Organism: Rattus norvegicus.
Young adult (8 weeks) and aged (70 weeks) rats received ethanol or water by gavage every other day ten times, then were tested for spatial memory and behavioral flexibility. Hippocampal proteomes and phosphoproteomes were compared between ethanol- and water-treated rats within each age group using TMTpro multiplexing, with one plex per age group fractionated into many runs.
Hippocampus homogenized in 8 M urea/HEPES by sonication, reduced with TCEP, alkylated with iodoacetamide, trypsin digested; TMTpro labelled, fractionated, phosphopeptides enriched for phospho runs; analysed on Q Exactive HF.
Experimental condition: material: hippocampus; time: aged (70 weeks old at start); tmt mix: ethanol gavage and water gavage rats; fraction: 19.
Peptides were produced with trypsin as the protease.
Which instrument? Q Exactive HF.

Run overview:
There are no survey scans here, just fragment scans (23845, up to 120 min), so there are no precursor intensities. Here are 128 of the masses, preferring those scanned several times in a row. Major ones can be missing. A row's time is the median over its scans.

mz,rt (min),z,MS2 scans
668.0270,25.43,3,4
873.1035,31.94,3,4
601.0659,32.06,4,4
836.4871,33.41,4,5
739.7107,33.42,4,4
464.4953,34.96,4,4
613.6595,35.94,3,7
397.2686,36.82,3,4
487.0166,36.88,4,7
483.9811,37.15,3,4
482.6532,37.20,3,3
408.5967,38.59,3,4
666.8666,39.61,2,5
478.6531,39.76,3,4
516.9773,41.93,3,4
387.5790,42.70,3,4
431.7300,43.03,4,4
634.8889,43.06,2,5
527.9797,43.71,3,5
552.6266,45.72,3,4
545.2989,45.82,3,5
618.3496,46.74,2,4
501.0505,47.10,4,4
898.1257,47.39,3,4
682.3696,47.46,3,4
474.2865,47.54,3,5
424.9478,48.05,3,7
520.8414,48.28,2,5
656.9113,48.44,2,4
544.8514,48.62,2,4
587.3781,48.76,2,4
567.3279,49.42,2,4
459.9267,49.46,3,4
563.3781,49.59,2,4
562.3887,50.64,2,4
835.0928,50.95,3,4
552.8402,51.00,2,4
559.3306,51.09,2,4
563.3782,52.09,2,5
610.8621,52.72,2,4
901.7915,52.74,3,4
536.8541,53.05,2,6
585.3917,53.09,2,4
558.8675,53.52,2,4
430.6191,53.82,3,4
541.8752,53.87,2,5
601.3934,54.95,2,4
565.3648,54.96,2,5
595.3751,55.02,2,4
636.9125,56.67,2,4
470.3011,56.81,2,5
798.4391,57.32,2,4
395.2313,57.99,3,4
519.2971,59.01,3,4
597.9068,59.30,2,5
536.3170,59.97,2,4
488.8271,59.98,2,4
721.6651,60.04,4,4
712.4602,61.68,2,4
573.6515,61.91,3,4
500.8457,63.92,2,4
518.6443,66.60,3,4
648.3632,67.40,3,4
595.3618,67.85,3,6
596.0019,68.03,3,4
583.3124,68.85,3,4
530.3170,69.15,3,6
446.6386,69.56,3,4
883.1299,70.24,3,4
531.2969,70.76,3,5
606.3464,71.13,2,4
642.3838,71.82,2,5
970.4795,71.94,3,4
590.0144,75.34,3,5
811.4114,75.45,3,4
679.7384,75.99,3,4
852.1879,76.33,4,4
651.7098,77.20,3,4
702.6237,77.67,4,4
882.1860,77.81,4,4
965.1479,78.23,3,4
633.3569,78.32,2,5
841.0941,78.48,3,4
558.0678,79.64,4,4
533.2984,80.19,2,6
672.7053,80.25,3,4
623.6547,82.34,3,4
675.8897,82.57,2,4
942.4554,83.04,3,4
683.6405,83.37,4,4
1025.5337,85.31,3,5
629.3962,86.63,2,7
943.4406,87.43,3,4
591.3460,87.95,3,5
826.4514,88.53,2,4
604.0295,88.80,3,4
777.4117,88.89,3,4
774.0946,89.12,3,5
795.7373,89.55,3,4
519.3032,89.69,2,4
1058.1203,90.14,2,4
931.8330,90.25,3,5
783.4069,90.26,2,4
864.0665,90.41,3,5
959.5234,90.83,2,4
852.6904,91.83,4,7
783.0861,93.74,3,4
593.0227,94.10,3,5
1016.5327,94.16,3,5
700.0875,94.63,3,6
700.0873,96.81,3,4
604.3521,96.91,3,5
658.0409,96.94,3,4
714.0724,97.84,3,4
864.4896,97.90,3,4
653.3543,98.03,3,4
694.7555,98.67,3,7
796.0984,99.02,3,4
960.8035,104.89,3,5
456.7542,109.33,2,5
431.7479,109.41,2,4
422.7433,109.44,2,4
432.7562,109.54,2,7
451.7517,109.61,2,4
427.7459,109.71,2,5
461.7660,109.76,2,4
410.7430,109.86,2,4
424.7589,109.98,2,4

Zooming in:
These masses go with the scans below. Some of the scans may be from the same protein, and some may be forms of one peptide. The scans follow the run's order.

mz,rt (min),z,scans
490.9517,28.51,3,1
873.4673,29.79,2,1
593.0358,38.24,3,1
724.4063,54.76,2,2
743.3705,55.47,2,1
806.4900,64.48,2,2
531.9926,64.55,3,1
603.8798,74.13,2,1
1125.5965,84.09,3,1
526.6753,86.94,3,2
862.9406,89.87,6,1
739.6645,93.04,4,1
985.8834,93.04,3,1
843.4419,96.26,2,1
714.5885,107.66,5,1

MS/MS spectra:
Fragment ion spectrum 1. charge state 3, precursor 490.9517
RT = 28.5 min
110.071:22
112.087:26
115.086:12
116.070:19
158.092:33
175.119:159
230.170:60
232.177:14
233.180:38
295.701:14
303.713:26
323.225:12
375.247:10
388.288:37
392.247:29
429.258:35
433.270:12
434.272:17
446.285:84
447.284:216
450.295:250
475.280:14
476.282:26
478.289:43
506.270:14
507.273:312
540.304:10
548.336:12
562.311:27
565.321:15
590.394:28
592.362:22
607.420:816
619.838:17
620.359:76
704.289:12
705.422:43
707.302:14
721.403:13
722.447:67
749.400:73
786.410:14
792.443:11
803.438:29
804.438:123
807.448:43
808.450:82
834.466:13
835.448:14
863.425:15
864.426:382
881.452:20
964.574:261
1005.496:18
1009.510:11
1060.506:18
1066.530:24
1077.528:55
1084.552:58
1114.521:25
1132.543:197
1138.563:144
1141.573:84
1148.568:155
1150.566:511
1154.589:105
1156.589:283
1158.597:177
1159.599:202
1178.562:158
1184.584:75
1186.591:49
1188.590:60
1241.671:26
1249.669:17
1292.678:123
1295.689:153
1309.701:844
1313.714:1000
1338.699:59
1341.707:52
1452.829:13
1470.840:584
Potential peptides:
1. (tmtpro)-SDLEDK(tmtpro)R [99%]
Assignments:
| m/z | ion |
|---|---|
| 175.119 | y1 |
| 607.420 | y2 |
| 722.447 | y3 |
| 964.574 | y5 |
| 540.304 | y6^2+ |
| 392.247 | b1 |
| 507.273 | b2 |
| 620.359 | b3 |
| 749.400 | b4 |
| 864.426 | b5 |
| 158.092 | y1-NH3 |
| 590.394 | y2-NH3 |
| 295.701 | y2-NH3^2+ |
| 705.422 | y3-NH3 |
| 834.466 | y4-NH3 |
| 592.362 | a3 |
| 721.403 | a4 |
| 1470.840 | precursor |
| 112.087 | Imm-R-NH3 |

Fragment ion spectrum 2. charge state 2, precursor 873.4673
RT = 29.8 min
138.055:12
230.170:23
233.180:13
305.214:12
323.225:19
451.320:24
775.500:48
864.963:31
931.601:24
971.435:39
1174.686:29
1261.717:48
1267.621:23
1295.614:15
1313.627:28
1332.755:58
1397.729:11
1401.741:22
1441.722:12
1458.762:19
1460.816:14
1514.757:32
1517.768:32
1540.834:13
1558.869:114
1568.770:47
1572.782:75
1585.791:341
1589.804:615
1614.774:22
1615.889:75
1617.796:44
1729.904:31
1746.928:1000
Potential peptides:
1. MGPGAASGGERPNLK(tmtpro) [90%]
Assignments:
| m/z | ion |
|---|---|
| 451.320 | y1 |
| 775.500 | y4 |
| 931.601 | y5 |
| 1174.686 | y8 |
| 1261.717 | y9 |
| 1332.755 | y10 |
| 1460.816 | y12 |
| 971.435 | b11 |
| 1295.614 | b14 |
| 1540.834 | y13-NH3 |
| 1267.621 | a14 |
| 864.963 | precursor-NH3^2+ |
| 305.214 | intact tag |

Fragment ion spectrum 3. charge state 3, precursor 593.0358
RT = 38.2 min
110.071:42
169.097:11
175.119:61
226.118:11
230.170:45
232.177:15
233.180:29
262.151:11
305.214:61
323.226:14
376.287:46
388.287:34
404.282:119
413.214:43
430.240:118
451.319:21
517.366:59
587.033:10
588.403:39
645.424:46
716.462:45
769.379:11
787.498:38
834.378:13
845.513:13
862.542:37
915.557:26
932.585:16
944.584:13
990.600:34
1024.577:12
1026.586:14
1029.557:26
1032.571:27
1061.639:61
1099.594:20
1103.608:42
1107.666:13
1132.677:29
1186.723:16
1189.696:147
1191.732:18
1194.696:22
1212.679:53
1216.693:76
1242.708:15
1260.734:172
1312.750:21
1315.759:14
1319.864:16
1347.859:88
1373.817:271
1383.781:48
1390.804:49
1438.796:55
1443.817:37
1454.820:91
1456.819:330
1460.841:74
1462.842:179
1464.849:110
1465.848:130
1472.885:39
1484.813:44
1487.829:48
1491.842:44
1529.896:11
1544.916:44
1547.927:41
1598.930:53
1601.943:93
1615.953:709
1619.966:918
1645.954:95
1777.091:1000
Potential peptides:
1. (tmtpro)-VLAGAAQK(tmtpro)PASR [99%]
Assignments:
| m/z | ion |
|---|---|
| 175.119 | y1 |
| 262.151 | y2 |
| 430.240 | y4 |
| 862.542 | y5 |
| 990.600 | y6 |
| 1061.639 | y7 |
| 1132.677 | y8 |
| 1189.696 | y9 |
| 1260.734 | y10 |
| 1373.817 | y11 |
| 404.282 | b1 |
| 517.366 | b2 |
| 588.403 | b3 |
| 645.424 | b4 |
| 716.462 | b5 |
| 787.498 | b6 |
| 915.557 | b7 |
| 1347.859 | b8 |
| 413.214 | y4-NH3 |
| 845.513 | y5-NH3 |
| 376.287 | a1 |
| 1319.864 | a8 |
| 587.033 | precursor-H2O^3+ |
| 1777.091 | precursor |
| 305.214 | intact tag |

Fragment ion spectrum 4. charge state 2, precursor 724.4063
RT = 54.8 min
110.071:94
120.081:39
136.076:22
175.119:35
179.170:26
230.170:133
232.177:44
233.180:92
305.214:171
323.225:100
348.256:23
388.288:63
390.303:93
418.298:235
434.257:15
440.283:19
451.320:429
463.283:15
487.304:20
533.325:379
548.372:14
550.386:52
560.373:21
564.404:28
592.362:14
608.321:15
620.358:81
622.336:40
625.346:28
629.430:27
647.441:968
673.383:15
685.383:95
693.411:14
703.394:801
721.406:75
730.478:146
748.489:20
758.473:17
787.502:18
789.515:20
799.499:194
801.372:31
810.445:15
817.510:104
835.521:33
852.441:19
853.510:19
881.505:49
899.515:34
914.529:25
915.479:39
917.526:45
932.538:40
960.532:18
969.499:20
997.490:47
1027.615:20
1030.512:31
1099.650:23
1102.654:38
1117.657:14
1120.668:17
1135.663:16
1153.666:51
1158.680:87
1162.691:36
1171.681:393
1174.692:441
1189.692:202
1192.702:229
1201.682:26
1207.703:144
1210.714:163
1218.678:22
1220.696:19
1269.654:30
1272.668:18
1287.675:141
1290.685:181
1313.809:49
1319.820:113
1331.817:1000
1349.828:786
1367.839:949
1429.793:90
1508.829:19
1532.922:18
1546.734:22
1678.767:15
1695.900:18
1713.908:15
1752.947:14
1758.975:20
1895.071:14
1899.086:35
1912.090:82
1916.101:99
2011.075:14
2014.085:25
Potential peptides:
1. (tmtpro)-IDST(ph)PVK(tmtpro) [99%]
Assignments:
| m/z | ion |
|---|---|
| 451.320 | y1 |
| 550.386 | y2 |
| 647.441 | y3 |
| 915.479 | y5 |
| 1030.512 | y6 |
| 418.298 | b1 |
| 533.325 | b2 |
| 620.358 | b3 |
| 801.372 | b4 |
| 997.490 | b6 |
| 629.430 | y3-H2O |
| 730.478 | y4-H3PO4 |
| 810.445 | y4-H2O |
| 817.510 | y5-H3PO4 |
| 932.538 | y6-H3PO4 |
| 703.394 | b4-H3PO4 |
| 899.515 | b6-H3PO4 |
| 390.303 | a1 |
| 592.362 | a3 |
| 969.499 | a6 |
| 305.214 | intact tag |

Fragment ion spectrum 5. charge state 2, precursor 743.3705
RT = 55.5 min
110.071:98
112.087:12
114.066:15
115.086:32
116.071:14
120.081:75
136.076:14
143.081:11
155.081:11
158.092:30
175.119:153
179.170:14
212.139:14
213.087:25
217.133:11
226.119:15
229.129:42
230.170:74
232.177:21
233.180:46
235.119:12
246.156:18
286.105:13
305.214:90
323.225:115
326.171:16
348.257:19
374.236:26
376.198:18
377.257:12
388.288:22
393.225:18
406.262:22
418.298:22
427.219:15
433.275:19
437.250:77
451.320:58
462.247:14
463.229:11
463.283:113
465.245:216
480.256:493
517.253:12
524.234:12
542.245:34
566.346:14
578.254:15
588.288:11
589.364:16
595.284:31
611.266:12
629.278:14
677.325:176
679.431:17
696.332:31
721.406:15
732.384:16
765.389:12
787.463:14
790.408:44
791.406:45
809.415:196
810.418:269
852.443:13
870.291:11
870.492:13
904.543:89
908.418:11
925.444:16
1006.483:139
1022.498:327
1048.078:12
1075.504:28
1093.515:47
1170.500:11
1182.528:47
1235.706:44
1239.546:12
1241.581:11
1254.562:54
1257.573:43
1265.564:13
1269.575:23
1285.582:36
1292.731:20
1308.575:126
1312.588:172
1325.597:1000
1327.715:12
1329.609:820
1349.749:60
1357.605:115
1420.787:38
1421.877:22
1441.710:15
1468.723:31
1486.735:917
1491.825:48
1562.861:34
Potential peptides:
1. (tmtpro)-C(cam)PDLTDSFAR [99%]
Assignments:
| m/z | ion |
|---|---|
| 175.119 | y1 |
| 246.156 | y2 |
| 393.225 | y3 |
| 480.256 | y4 |
| 595.284 | y5 |
| 696.332 | y6 |
| 809.415 | y7 |
| 465.245 | b1 |
| 677.325 | b3 |
| 790.408 | b4 |
| 1006.483 | b6 |
| 1093.515 | b7 |
| 158.092 | y1-NH3 |
| 229.129 | y2-NH3 |
| 376.198 | y3-NH3 |
| 462.247 | y4-H2O |
| 463.229 | y4-NH3 |
| 578.254 | y5-NH3 |
| 791.406 | y7-H2O |
| 1075.504 | b7-H2O |
| 437.250 | a1 |
| 326.171 | int. PDL |
| 427.219 | int. PDLT |
| 542.245 | int. PDLTD |
| 629.278 | int. PDLTDS |
| 112.087 | Imm-R-NH3 |
| 120.081 | Imm-F |
| 305.214 | intact tag |

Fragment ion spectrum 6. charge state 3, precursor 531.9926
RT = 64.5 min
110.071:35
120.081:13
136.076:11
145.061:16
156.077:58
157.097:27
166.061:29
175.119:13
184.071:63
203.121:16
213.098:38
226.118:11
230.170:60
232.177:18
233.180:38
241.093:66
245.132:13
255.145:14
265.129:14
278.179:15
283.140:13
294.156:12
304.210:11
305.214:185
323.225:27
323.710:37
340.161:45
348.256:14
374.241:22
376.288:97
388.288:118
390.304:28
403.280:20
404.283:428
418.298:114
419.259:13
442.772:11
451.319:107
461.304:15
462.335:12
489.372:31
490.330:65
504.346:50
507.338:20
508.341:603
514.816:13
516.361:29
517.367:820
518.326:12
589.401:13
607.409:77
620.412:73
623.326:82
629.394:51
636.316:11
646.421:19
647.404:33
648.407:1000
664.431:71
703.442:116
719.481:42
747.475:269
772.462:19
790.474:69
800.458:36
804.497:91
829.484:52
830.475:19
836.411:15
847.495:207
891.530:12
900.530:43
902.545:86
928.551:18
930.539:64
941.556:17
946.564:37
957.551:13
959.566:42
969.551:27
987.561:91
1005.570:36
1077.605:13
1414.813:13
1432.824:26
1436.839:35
Potential peptides: no confident match

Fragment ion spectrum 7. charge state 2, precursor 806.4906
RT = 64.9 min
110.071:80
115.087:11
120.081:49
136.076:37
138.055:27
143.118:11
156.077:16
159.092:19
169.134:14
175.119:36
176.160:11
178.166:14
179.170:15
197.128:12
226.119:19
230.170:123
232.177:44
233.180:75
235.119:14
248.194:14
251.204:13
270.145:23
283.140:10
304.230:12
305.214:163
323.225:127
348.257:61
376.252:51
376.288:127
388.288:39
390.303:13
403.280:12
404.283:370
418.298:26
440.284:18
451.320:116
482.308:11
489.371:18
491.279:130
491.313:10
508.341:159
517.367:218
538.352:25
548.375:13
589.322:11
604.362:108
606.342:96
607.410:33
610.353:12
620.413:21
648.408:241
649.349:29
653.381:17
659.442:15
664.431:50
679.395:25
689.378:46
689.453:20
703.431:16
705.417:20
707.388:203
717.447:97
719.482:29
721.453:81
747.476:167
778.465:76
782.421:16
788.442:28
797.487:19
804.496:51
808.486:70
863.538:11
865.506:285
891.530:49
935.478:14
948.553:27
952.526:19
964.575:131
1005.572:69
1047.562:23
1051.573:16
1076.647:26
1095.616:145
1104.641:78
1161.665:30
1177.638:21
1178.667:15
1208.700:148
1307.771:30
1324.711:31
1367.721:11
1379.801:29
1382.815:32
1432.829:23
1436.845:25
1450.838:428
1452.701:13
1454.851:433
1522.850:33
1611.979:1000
Potential peptides:
1. (tmtpro)-VIMVGSGGVGK(tmtpro) [99%]
Assignments:
| m/z | ion |
|---|---|
| 451.320 | y1 |
| 508.341 | y2 |
| 607.410 | y3 |
| 664.431 | y4 |
| 721.453 | y5 |
| 808.486 | y6 |
| 865.506 | y7 |
| 964.575 | y8 |
| 1095.616 | y9 |
| 1208.700 | y10 |
| 404.283 | b1 |
| 517.367 | b2 |
| 648.408 | b3 |
| 747.476 | b4 |
| 804.496 | b5 |
| 891.530 | b6 |
| 948.553 | b7 |
| 1005.572 | b8 |
| 1104.641 | b9 |
| 1161.665 | b10 |
| 491.313 | y2-NH3 |
| 376.288 | a1 |
| 489.371 | a2 |
| 620.413 | a3 |
| 719.482 | a4 |
| 863.538 | a6 |
| 1076.647 | a9 |
| 797.487 | precursor-H2O^2+ |
| 1611.979 | precursor |
| 305.214 | intact tag |

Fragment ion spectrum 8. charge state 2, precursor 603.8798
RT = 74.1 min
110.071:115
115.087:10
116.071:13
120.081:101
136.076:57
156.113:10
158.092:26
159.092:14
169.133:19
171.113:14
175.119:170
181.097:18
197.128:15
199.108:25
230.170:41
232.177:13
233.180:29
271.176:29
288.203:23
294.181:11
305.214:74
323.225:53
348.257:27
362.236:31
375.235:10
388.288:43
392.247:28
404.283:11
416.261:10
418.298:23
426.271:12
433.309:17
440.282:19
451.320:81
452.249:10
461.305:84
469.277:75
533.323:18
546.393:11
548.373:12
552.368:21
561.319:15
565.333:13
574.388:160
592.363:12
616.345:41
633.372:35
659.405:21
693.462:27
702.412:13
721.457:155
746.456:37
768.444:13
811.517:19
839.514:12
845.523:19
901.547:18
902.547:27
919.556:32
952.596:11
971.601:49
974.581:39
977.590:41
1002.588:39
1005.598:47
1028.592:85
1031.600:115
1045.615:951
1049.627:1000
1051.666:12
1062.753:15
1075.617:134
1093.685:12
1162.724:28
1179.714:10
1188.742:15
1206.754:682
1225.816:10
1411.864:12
Potential peptides:
1. (tmtpro)-GVIFPTLR [99%]
Assignments:
| m/z | ion |
|---|---|
| 175.119 | y1 |
| 288.203 | y2 |
| 633.372 | y5 |
| 746.456 | y6 |
| 845.523 | y7 |
| 362.236 | b1 |
| 461.305 | b2 |
| 574.388 | b3 |
| 721.457 | b4 |
| 919.556 | b6 |
| 158.092 | y1-NH3 |
| 271.176 | y2-NH3 |
| 469.277 | y4-NH3 |
| 616.345 | y5-NH3 |
| 901.547 | b6-H2O |
| 433.309 | a2 |
| 546.393 | a3 |
| 693.462 | a4 |
| 1206.754 | precursor |
| 120.081 | Imm-F |
| 305.214 | intact tag |

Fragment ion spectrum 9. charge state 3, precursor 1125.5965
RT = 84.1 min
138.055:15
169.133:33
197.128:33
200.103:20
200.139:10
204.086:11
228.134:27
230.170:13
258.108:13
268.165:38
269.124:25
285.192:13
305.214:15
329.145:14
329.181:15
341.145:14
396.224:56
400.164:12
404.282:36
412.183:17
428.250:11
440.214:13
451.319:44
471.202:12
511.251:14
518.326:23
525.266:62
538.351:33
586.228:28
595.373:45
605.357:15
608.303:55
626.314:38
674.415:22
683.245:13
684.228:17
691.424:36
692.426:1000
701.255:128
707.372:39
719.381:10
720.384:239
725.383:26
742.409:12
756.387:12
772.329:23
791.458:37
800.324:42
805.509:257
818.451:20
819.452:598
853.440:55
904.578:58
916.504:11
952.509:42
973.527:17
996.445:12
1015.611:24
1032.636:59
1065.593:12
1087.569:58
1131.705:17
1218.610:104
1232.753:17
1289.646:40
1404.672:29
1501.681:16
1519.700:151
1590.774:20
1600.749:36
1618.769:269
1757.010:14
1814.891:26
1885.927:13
Potential peptides:
1. (tmtpro)-VNSDVPGNMADDVPVAQETVQVIPGSK(tmtpro) [99%]
Assignments:
| m/z | ion |
|---|---|
| 451.319 | y1 |
| 538.351 | y2 |
| 595.373 | y3 |
| 692.426 | y4 |
| 805.509 | y5 |
| 904.578 | y6 |
| 1032.636 | y7 |
| 1131.705 | y8 |
| 1232.753 | y9 |
| 1757.010 | y14 |
| 404.282 | b1 |
| 518.326 | b2 |
| 605.357 | b3 |
| 720.384 | b4 |
| 819.452 | b5 |
| 916.504 | b6 |
| 973.527 | b7 |
| 1087.569 | b8 |
| 1218.610 | b9 |
| 1289.646 | b10 |
| 1404.672 | b11 |
| 1519.700 | b12 |
| 1618.769 | b13 |
| 1814.891 | b15 |
| 1885.927 | b16 |
| 674.415 | y4-H2O |
| 1015.611 | y7-NH3 |
| 1501.681 | b12-H2O |
| 1600.749 | b13-H2O |
| 791.458 | a5 |
| 1590.774 | a13 |
| 169.133 | int. VP-CO |
| 197.128 | int. VP |
| 200.103 | int. AQ |
| 200.139 | int. VQ-CO |
| 228.134 | int. VQ |
| 258.108 | int. QE |
| 268.165 | int. PVA |
| 269.124 | int. PGN |
| 329.145 | int. AQE |
| 329.181 | int. TVQ |
| 396.224 | int. PVAQ |
| 400.164 | int. PGNM |
| 428.250 | int. TVQV |
| 471.202 | int. PGNMA |
| 525.266 | int. PVAQE |
| 586.228 | int. PGNMAD |
| 626.314 | int. PVAQET |
| 305.214 | intact tag |

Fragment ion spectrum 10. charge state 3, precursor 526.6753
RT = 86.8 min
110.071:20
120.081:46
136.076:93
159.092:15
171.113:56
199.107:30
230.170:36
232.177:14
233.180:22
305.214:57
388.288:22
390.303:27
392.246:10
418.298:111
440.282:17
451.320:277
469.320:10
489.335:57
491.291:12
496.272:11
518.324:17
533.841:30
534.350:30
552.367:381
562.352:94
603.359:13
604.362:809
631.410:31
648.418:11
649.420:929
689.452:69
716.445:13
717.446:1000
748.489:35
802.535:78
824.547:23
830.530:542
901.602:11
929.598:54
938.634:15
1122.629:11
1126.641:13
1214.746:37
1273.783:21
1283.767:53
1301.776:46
Potential peptides:
1. (tmtpro)-LADLLVPTK(tmtpro) [99%]
Assignments:
| m/z | ion |
|---|---|
| 451.320 | y1 |
| 552.367 | y2 |
| 649.420 | y3 |
| 748.489 | y4 |
| 418.298 | b1 |
| 489.335 | b2 |
| 604.362 | b3 |
| 717.446 | b4 |
| 830.530 | b5 |
| 929.598 | b6 |
| 631.410 | y3-H2O |
| 390.303 | a1 |
| 689.452 | a4 |
| 802.535 | a5 |
| 901.602 | a6 |
| 171.113 | int. PT-CO |
| 199.107 | int. PT |
| 305.214 | intact tag |

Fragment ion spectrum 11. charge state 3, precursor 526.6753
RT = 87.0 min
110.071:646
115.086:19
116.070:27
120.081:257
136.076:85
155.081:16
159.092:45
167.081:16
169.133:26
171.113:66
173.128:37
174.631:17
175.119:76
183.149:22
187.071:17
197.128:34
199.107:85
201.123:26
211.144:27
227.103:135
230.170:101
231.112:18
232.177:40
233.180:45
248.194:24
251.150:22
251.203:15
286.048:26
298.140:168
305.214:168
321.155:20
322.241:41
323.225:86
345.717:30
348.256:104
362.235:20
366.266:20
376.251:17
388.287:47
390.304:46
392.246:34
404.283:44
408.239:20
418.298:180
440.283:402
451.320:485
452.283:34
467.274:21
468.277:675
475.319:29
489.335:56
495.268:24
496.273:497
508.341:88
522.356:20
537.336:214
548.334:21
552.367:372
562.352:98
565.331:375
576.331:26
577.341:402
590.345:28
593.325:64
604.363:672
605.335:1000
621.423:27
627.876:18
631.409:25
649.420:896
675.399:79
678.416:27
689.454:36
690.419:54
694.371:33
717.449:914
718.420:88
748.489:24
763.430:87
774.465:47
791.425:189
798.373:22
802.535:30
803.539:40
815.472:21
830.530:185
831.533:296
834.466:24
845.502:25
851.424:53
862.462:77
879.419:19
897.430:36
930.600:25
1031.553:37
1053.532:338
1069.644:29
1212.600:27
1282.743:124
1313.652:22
The same precursor as scan 10 and at about the same time. Recurring here: scan 10's b2, b3, b4, b5, y1, y2, y3 and y4.
Potential peptides:
1. (tmtpro)-LADLLVPTK(tmtpro) [99%]
Assignments:
| m/z | ion |
|---|---|
| 451.320 | y1 |
| 552.367 | y2 |
| 649.420 | y3 |
| 748.489 | y4 |
| 418.298 | b1 |
| 489.335 | b2 |
| 604.363 | b3 |
| 717.449 | b4 |
| 830.530 | b5 |
| 631.409 | y3-H2O |
| 390.304 | a1 |
| 689.454 | a4 |
| 802.535 | a5 |
| 305.214 | intact tag |

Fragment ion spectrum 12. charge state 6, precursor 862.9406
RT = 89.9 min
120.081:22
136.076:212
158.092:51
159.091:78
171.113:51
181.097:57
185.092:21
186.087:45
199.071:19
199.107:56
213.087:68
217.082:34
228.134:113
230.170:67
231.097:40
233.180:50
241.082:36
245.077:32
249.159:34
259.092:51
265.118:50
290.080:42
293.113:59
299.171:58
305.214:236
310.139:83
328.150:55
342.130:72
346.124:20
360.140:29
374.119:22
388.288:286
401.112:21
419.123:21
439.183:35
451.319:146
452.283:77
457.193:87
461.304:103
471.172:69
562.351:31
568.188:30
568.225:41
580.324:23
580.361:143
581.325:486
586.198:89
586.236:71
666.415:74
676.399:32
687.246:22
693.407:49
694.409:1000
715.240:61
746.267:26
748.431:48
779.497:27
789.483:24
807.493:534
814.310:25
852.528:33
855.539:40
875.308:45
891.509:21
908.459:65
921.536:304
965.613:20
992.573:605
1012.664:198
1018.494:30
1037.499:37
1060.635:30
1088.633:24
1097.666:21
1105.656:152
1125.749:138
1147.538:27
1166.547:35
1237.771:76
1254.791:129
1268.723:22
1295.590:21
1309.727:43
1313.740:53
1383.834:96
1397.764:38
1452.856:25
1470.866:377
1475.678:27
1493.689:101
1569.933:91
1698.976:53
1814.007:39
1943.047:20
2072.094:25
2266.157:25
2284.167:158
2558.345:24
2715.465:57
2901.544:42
Potential peptides: not identified

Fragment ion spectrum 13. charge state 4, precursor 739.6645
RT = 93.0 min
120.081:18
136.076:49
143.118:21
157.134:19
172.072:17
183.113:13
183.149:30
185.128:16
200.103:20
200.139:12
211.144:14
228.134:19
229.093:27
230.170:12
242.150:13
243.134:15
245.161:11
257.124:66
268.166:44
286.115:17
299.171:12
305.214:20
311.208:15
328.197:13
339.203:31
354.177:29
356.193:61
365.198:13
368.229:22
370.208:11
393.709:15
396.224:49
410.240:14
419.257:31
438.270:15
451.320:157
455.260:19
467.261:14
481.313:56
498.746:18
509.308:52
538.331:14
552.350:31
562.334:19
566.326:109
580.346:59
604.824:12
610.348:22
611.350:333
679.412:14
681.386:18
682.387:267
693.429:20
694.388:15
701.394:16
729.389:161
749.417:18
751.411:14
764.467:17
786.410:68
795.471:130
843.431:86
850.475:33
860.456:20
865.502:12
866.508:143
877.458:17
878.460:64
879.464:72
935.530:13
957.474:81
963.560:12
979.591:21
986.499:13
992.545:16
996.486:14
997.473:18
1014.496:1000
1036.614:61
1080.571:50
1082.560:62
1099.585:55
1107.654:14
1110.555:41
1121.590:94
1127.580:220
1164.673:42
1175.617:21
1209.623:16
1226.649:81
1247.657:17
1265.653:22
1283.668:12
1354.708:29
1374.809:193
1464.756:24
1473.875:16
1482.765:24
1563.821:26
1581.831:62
Potential peptides:
1. (tmtpro)-NFYGGNGIVGAQVPLGAGIALAC(cam)K(tmtpro) [99%]
Assignments:
| m/z | ion |
|---|---|
| 451.320 | y1 |
| 611.350 | y2 |
| 682.387 | y3 |
| 795.471 | y4 |
| 866.508 | y5 |
| 979.591 | y6 |
| 1036.614 | y7 |
| 1107.654 | y8 |
| 1164.673 | y9 |
| 1374.809 | y11 |
| 1473.875 | y12 |
| 865.502 | y15^2+ |
| 419.257 | b1 |
| 566.326 | b2 |
| 729.389 | b3 |
| 786.410 | b4 |
| 843.431 | b5 |
| 957.474 | b6 |
| 1014.496 | b7 |
| 1127.580 | b8 |
| 1226.649 | b9 |
| 1283.668 | b10 |
| 1354.708 | b11 |
| 1482.765 | b12 |
| 1581.831 | b13 |
| 996.486 | b7-H2O |
| 997.473 | b7-NH3 |
| 1110.555 | b8-NH3 |
| 1209.623 | b9-NH3 |
| 1265.653 | b10-H2O |
| 1464.756 | b12-H2O |
| 1563.821 | b13-H2O |
| 538.331 | a2 |
| 701.394 | a3 |
| 986.499 | a7 |
| 1099.585 | a8 |
| 157.134 | int. IA-CO |
| 172.072 | int. GN |
| 183.149 | int. PL-CO |
| 185.128 | int. IA |
| 200.103 | int. AQ |
| 200.139 | int. QV-CO |
| 211.144 | int. PL |
| 228.134 | int. QV |
| 229.093 | int. GGN |
| 242.150 | int. LGA |
| 257.124 | int. GAQ |
| 268.166 | int. PLG |
| 286.115 | int. GGNG |
| 299.171 | int. AQV |
| 339.203 | int. PLGA |
| 356.193 | int. VGAQ |
| 396.224 | int. AQVP |
| 438.270 | int. QVPL |
| 509.308 | int. PLGAGI |
| 120.081 | Imm-F |
| 136.076 | Imm-Y |
| 305.214 | intact tag |

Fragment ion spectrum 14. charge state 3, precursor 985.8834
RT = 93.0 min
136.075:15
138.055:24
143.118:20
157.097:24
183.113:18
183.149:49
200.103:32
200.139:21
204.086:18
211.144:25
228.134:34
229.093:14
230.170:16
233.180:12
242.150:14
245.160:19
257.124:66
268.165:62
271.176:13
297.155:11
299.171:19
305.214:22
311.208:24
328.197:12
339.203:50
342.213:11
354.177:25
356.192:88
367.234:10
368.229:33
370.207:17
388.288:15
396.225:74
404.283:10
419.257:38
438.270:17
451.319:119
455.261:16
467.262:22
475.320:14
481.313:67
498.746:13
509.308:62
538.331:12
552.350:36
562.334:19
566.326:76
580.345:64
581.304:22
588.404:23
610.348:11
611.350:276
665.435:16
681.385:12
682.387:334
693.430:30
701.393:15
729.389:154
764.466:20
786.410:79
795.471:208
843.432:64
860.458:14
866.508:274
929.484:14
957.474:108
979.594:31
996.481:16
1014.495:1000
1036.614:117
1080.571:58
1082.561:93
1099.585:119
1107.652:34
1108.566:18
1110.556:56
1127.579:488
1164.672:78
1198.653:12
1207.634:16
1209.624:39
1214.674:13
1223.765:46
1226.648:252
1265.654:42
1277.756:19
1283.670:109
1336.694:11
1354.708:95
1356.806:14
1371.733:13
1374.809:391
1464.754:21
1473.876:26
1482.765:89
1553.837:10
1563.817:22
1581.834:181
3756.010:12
The same neutral mass as scan 13, at another charge and at about the same time. Recurring here: scan 13's y4, y5, y6, y7, y8, y9, y11 and y12.
Potential peptides:
1. (tmtpro)-NFYGGNGIVGAQVPLGAGIALAC(cam)K(tmtpro) [99%]
Assignments:
| m/z | ion |
|---|---|
| 451.319 | y1 |
| 611.350 | y2 |
| 682.387 | y3 |
| 795.471 | y4 |
| 866.508 | y5 |
| 979.594 | y6 |
| 1036.614 | y7 |
| 1107.652 | y8 |
| 1164.672 | y9 |
| 1277.756 | y10 |
| 1374.809 | y11 |
| 1473.876 | y12 |
| 419.257 | b1 |
| 566.326 | b2 |
| 729.389 | b3 |
| 786.410 | b4 |
| 843.432 | b5 |
| 957.474 | b6 |
| 1014.495 | b7 |
| 1127.579 | b8 |
| 1226.648 | b9 |
| 1283.670 | b10 |
| 1354.708 | b11 |
| 1482.765 | b12 |
| 1581.834 | b13 |
| 996.481 | b7-H2O |
| 1110.556 | b8-NH3 |
| 1209.624 | b9-NH3 |
| 1265.654 | b10-H2O |
| 1336.694 | b11-H2O |
| 1464.754 | b12-H2O |
| 1563.817 | b13-H2O |
| 538.331 | a2 |
| 701.393 | a3 |
| 929.484 | a6 |
| 1099.585 | a8 |
| 1198.653 | a9 |
| 1553.837 | a13 |
| 157.097 | int. VG |
| 183.149 | int. PL-CO |
| 200.103 | int. AQ |
| 200.139 | int. QV-CO |
| 211.144 | int. PL |
| 228.134 | int. QV |
| 229.093 | int. GGN |
| 242.150 | int. LGA |
| 257.124 | int. GAQ |
| 268.165 | int. PLG |
| 299.171 | int. AQV |
| 339.203 | int. PLGA |
| 356.192 | int. VGAQ |
| 367.234 | int. VPLG |
| 396.225 | int. AQVP |
| 438.270 | int. QVPL |
| 509.308 | int. PLGAGI |
| 136.075 | Imm-Y |
| 305.214 | intact tag |

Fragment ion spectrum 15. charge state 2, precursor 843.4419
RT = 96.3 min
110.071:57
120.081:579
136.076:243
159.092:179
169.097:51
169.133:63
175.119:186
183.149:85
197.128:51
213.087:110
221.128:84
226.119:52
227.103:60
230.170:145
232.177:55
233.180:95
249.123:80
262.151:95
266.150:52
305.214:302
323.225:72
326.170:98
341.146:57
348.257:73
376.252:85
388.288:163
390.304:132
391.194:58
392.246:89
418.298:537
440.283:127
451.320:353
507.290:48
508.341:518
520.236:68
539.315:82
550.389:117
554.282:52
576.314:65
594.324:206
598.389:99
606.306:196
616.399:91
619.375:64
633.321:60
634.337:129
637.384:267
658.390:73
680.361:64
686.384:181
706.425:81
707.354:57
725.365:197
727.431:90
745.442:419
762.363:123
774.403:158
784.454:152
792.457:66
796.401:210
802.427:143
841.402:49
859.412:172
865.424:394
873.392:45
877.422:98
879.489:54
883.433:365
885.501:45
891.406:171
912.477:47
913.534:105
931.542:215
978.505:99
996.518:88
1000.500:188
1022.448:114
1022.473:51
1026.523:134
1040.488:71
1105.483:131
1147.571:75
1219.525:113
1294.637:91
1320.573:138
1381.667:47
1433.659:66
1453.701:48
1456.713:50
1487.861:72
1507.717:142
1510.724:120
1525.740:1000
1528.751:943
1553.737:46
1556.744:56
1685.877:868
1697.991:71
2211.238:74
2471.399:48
Potential peptides:
1. (tmtpro)-SFFPENWLWR [90%]
Assignments:
| m/z | ion |
|---|---|
| 175.119 | y1 |
| 774.403 | y5 |
| 1000.500 | y7 |
| 1147.571 | y8 |
| 1294.637 | y9 |
| 392.246 | b1 |
| 539.315 | b2 |
| 686.384 | b3 |
| 912.477 | b5 |
| 1026.523 | b6 |
| 658.390 | a3 |
| 1685.877 | precursor |
| 120.081 | Imm-F |
| 159.092 | Imm-W |
| 305.214 | intact tag |

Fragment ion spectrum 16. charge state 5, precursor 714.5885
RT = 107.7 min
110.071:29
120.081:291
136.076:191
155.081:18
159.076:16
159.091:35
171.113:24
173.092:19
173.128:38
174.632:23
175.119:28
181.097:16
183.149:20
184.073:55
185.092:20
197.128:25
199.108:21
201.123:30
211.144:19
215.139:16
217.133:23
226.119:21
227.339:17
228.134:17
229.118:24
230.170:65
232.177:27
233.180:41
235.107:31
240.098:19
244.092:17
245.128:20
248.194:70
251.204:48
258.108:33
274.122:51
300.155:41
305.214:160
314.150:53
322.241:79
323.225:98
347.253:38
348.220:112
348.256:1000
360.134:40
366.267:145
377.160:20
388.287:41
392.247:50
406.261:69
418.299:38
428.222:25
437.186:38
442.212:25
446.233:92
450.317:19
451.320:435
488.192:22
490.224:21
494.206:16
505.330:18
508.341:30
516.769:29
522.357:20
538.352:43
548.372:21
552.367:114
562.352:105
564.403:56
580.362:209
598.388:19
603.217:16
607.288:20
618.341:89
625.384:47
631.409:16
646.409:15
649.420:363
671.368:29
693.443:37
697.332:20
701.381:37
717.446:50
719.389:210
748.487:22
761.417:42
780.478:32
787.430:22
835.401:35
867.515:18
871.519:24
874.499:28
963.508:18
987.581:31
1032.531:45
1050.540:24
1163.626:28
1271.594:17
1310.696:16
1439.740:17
Compared with scan 10, the neutral mass is about 1990.90 Da heavier. Shared peaks include that scan's y1, y2, y3 and y4.
Potential peptides:
1. (tmtpro)-TPDTPFSLFEGM(ox)AGTIYFLADLLVPTK(tmtpro) [90%]
Assignments:
| m/z | ion |
|---|---|
| 451.320 | y1 |
| 552.367 | y2 |
| 649.420 | y3 |
| 748.487 | y4 |
| 406.261 | b1 |
| 618.341 | b3 |
| 719.389 | b4 |
| 963.508 | b6 |
| 1050.540 | b7 |
| 1163.626 | b8 |
| 1310.696 | b9 |
| 1439.740 | b10 |
| 631.409 | y3-H2O |
| 701.381 | b4-H2O |
| 1032.531 | b7-H2O |
| 300.155 | int. LAD |
| 120.081 | Imm-F |
| 136.076 | Imm-Y |
| 305.214 | intact tag |

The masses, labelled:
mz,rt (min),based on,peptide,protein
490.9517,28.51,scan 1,(tmtpro)-SDLEDK(tmtpro)R,Rala
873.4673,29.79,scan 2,MGPGAASGGERPNLK(tmtpro),Rab1b
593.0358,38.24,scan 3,(tmtpro)-VLAGAAQK(tmtpro)PASR,Pdha1
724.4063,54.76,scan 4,(tmtpro)-IDST(ph)PVK(tmtpro),Rab1b
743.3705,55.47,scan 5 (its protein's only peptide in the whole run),(tmtpro)-C(cam)PDLTDSFAR,Fibcd1 (rests on one peptide)
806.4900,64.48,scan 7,(tmtpro)-VIMVGSGGVGK(tmtpro),Rala (or a close relative)
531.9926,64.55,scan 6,unassigned,-
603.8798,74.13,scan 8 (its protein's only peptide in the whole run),(tmtpro)-GVIFPTLR,Adcy8 (rests on one peptide)
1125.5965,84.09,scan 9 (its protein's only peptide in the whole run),(tmtpro)-VNSDVPGNMADDVPVAQETVQVIPGSK(tmtpro),Osbpl2 (rests on one peptide)
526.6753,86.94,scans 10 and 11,(tmtpro)-LADLLVPTK(tmtpro),Lancl1
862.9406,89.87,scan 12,unassigned,-
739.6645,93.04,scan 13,(tmtpro)-NFYGGNGIVGAQVPLGAGIALAC(cam)K(tmtpro),Pdha1
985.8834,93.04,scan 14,(tmtpro)-NFYGGNGIVGAQVPLGAGIALAC(cam)K(tmtpro),Pdha1
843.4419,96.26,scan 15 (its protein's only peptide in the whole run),(tmtpro)-SFFPENWLWR,C4 (rests on one peptide)
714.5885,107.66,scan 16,(tmtpro)-TPDTPFSLFEGM(ox)AGTIYFLADLLVPTK(tmtpro),Lancl1

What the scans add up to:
- Scans 1 and 7: 2 peptides of Ras-related protein Ral-A (Rala, P63322). These scans cover residues 17-27 and 129-135 of its 206 residues. 1 of the peptides could also come from a close relative.
- Scans 2 and 4: 2 peptides of Ras-related protein Rab-1B (Rab1b, P10536). These scans cover residues 173-194 of its 201 residues.
- Scans 3, 13 and 14: 2 peptides of Pyruvate dehydrogenase E1 component subunit alpha, somatic form, mitochondrial (Pdha1, P26284). These scans cover residues 11-22 and 159-182 of its 390 residues.
- Scans 10, 11 and 16: 2 peptides of Glutathione S-transferase LANCL1 (Lancl1, Q9QX69). These scans cover residues 365-391 of its 399 residues.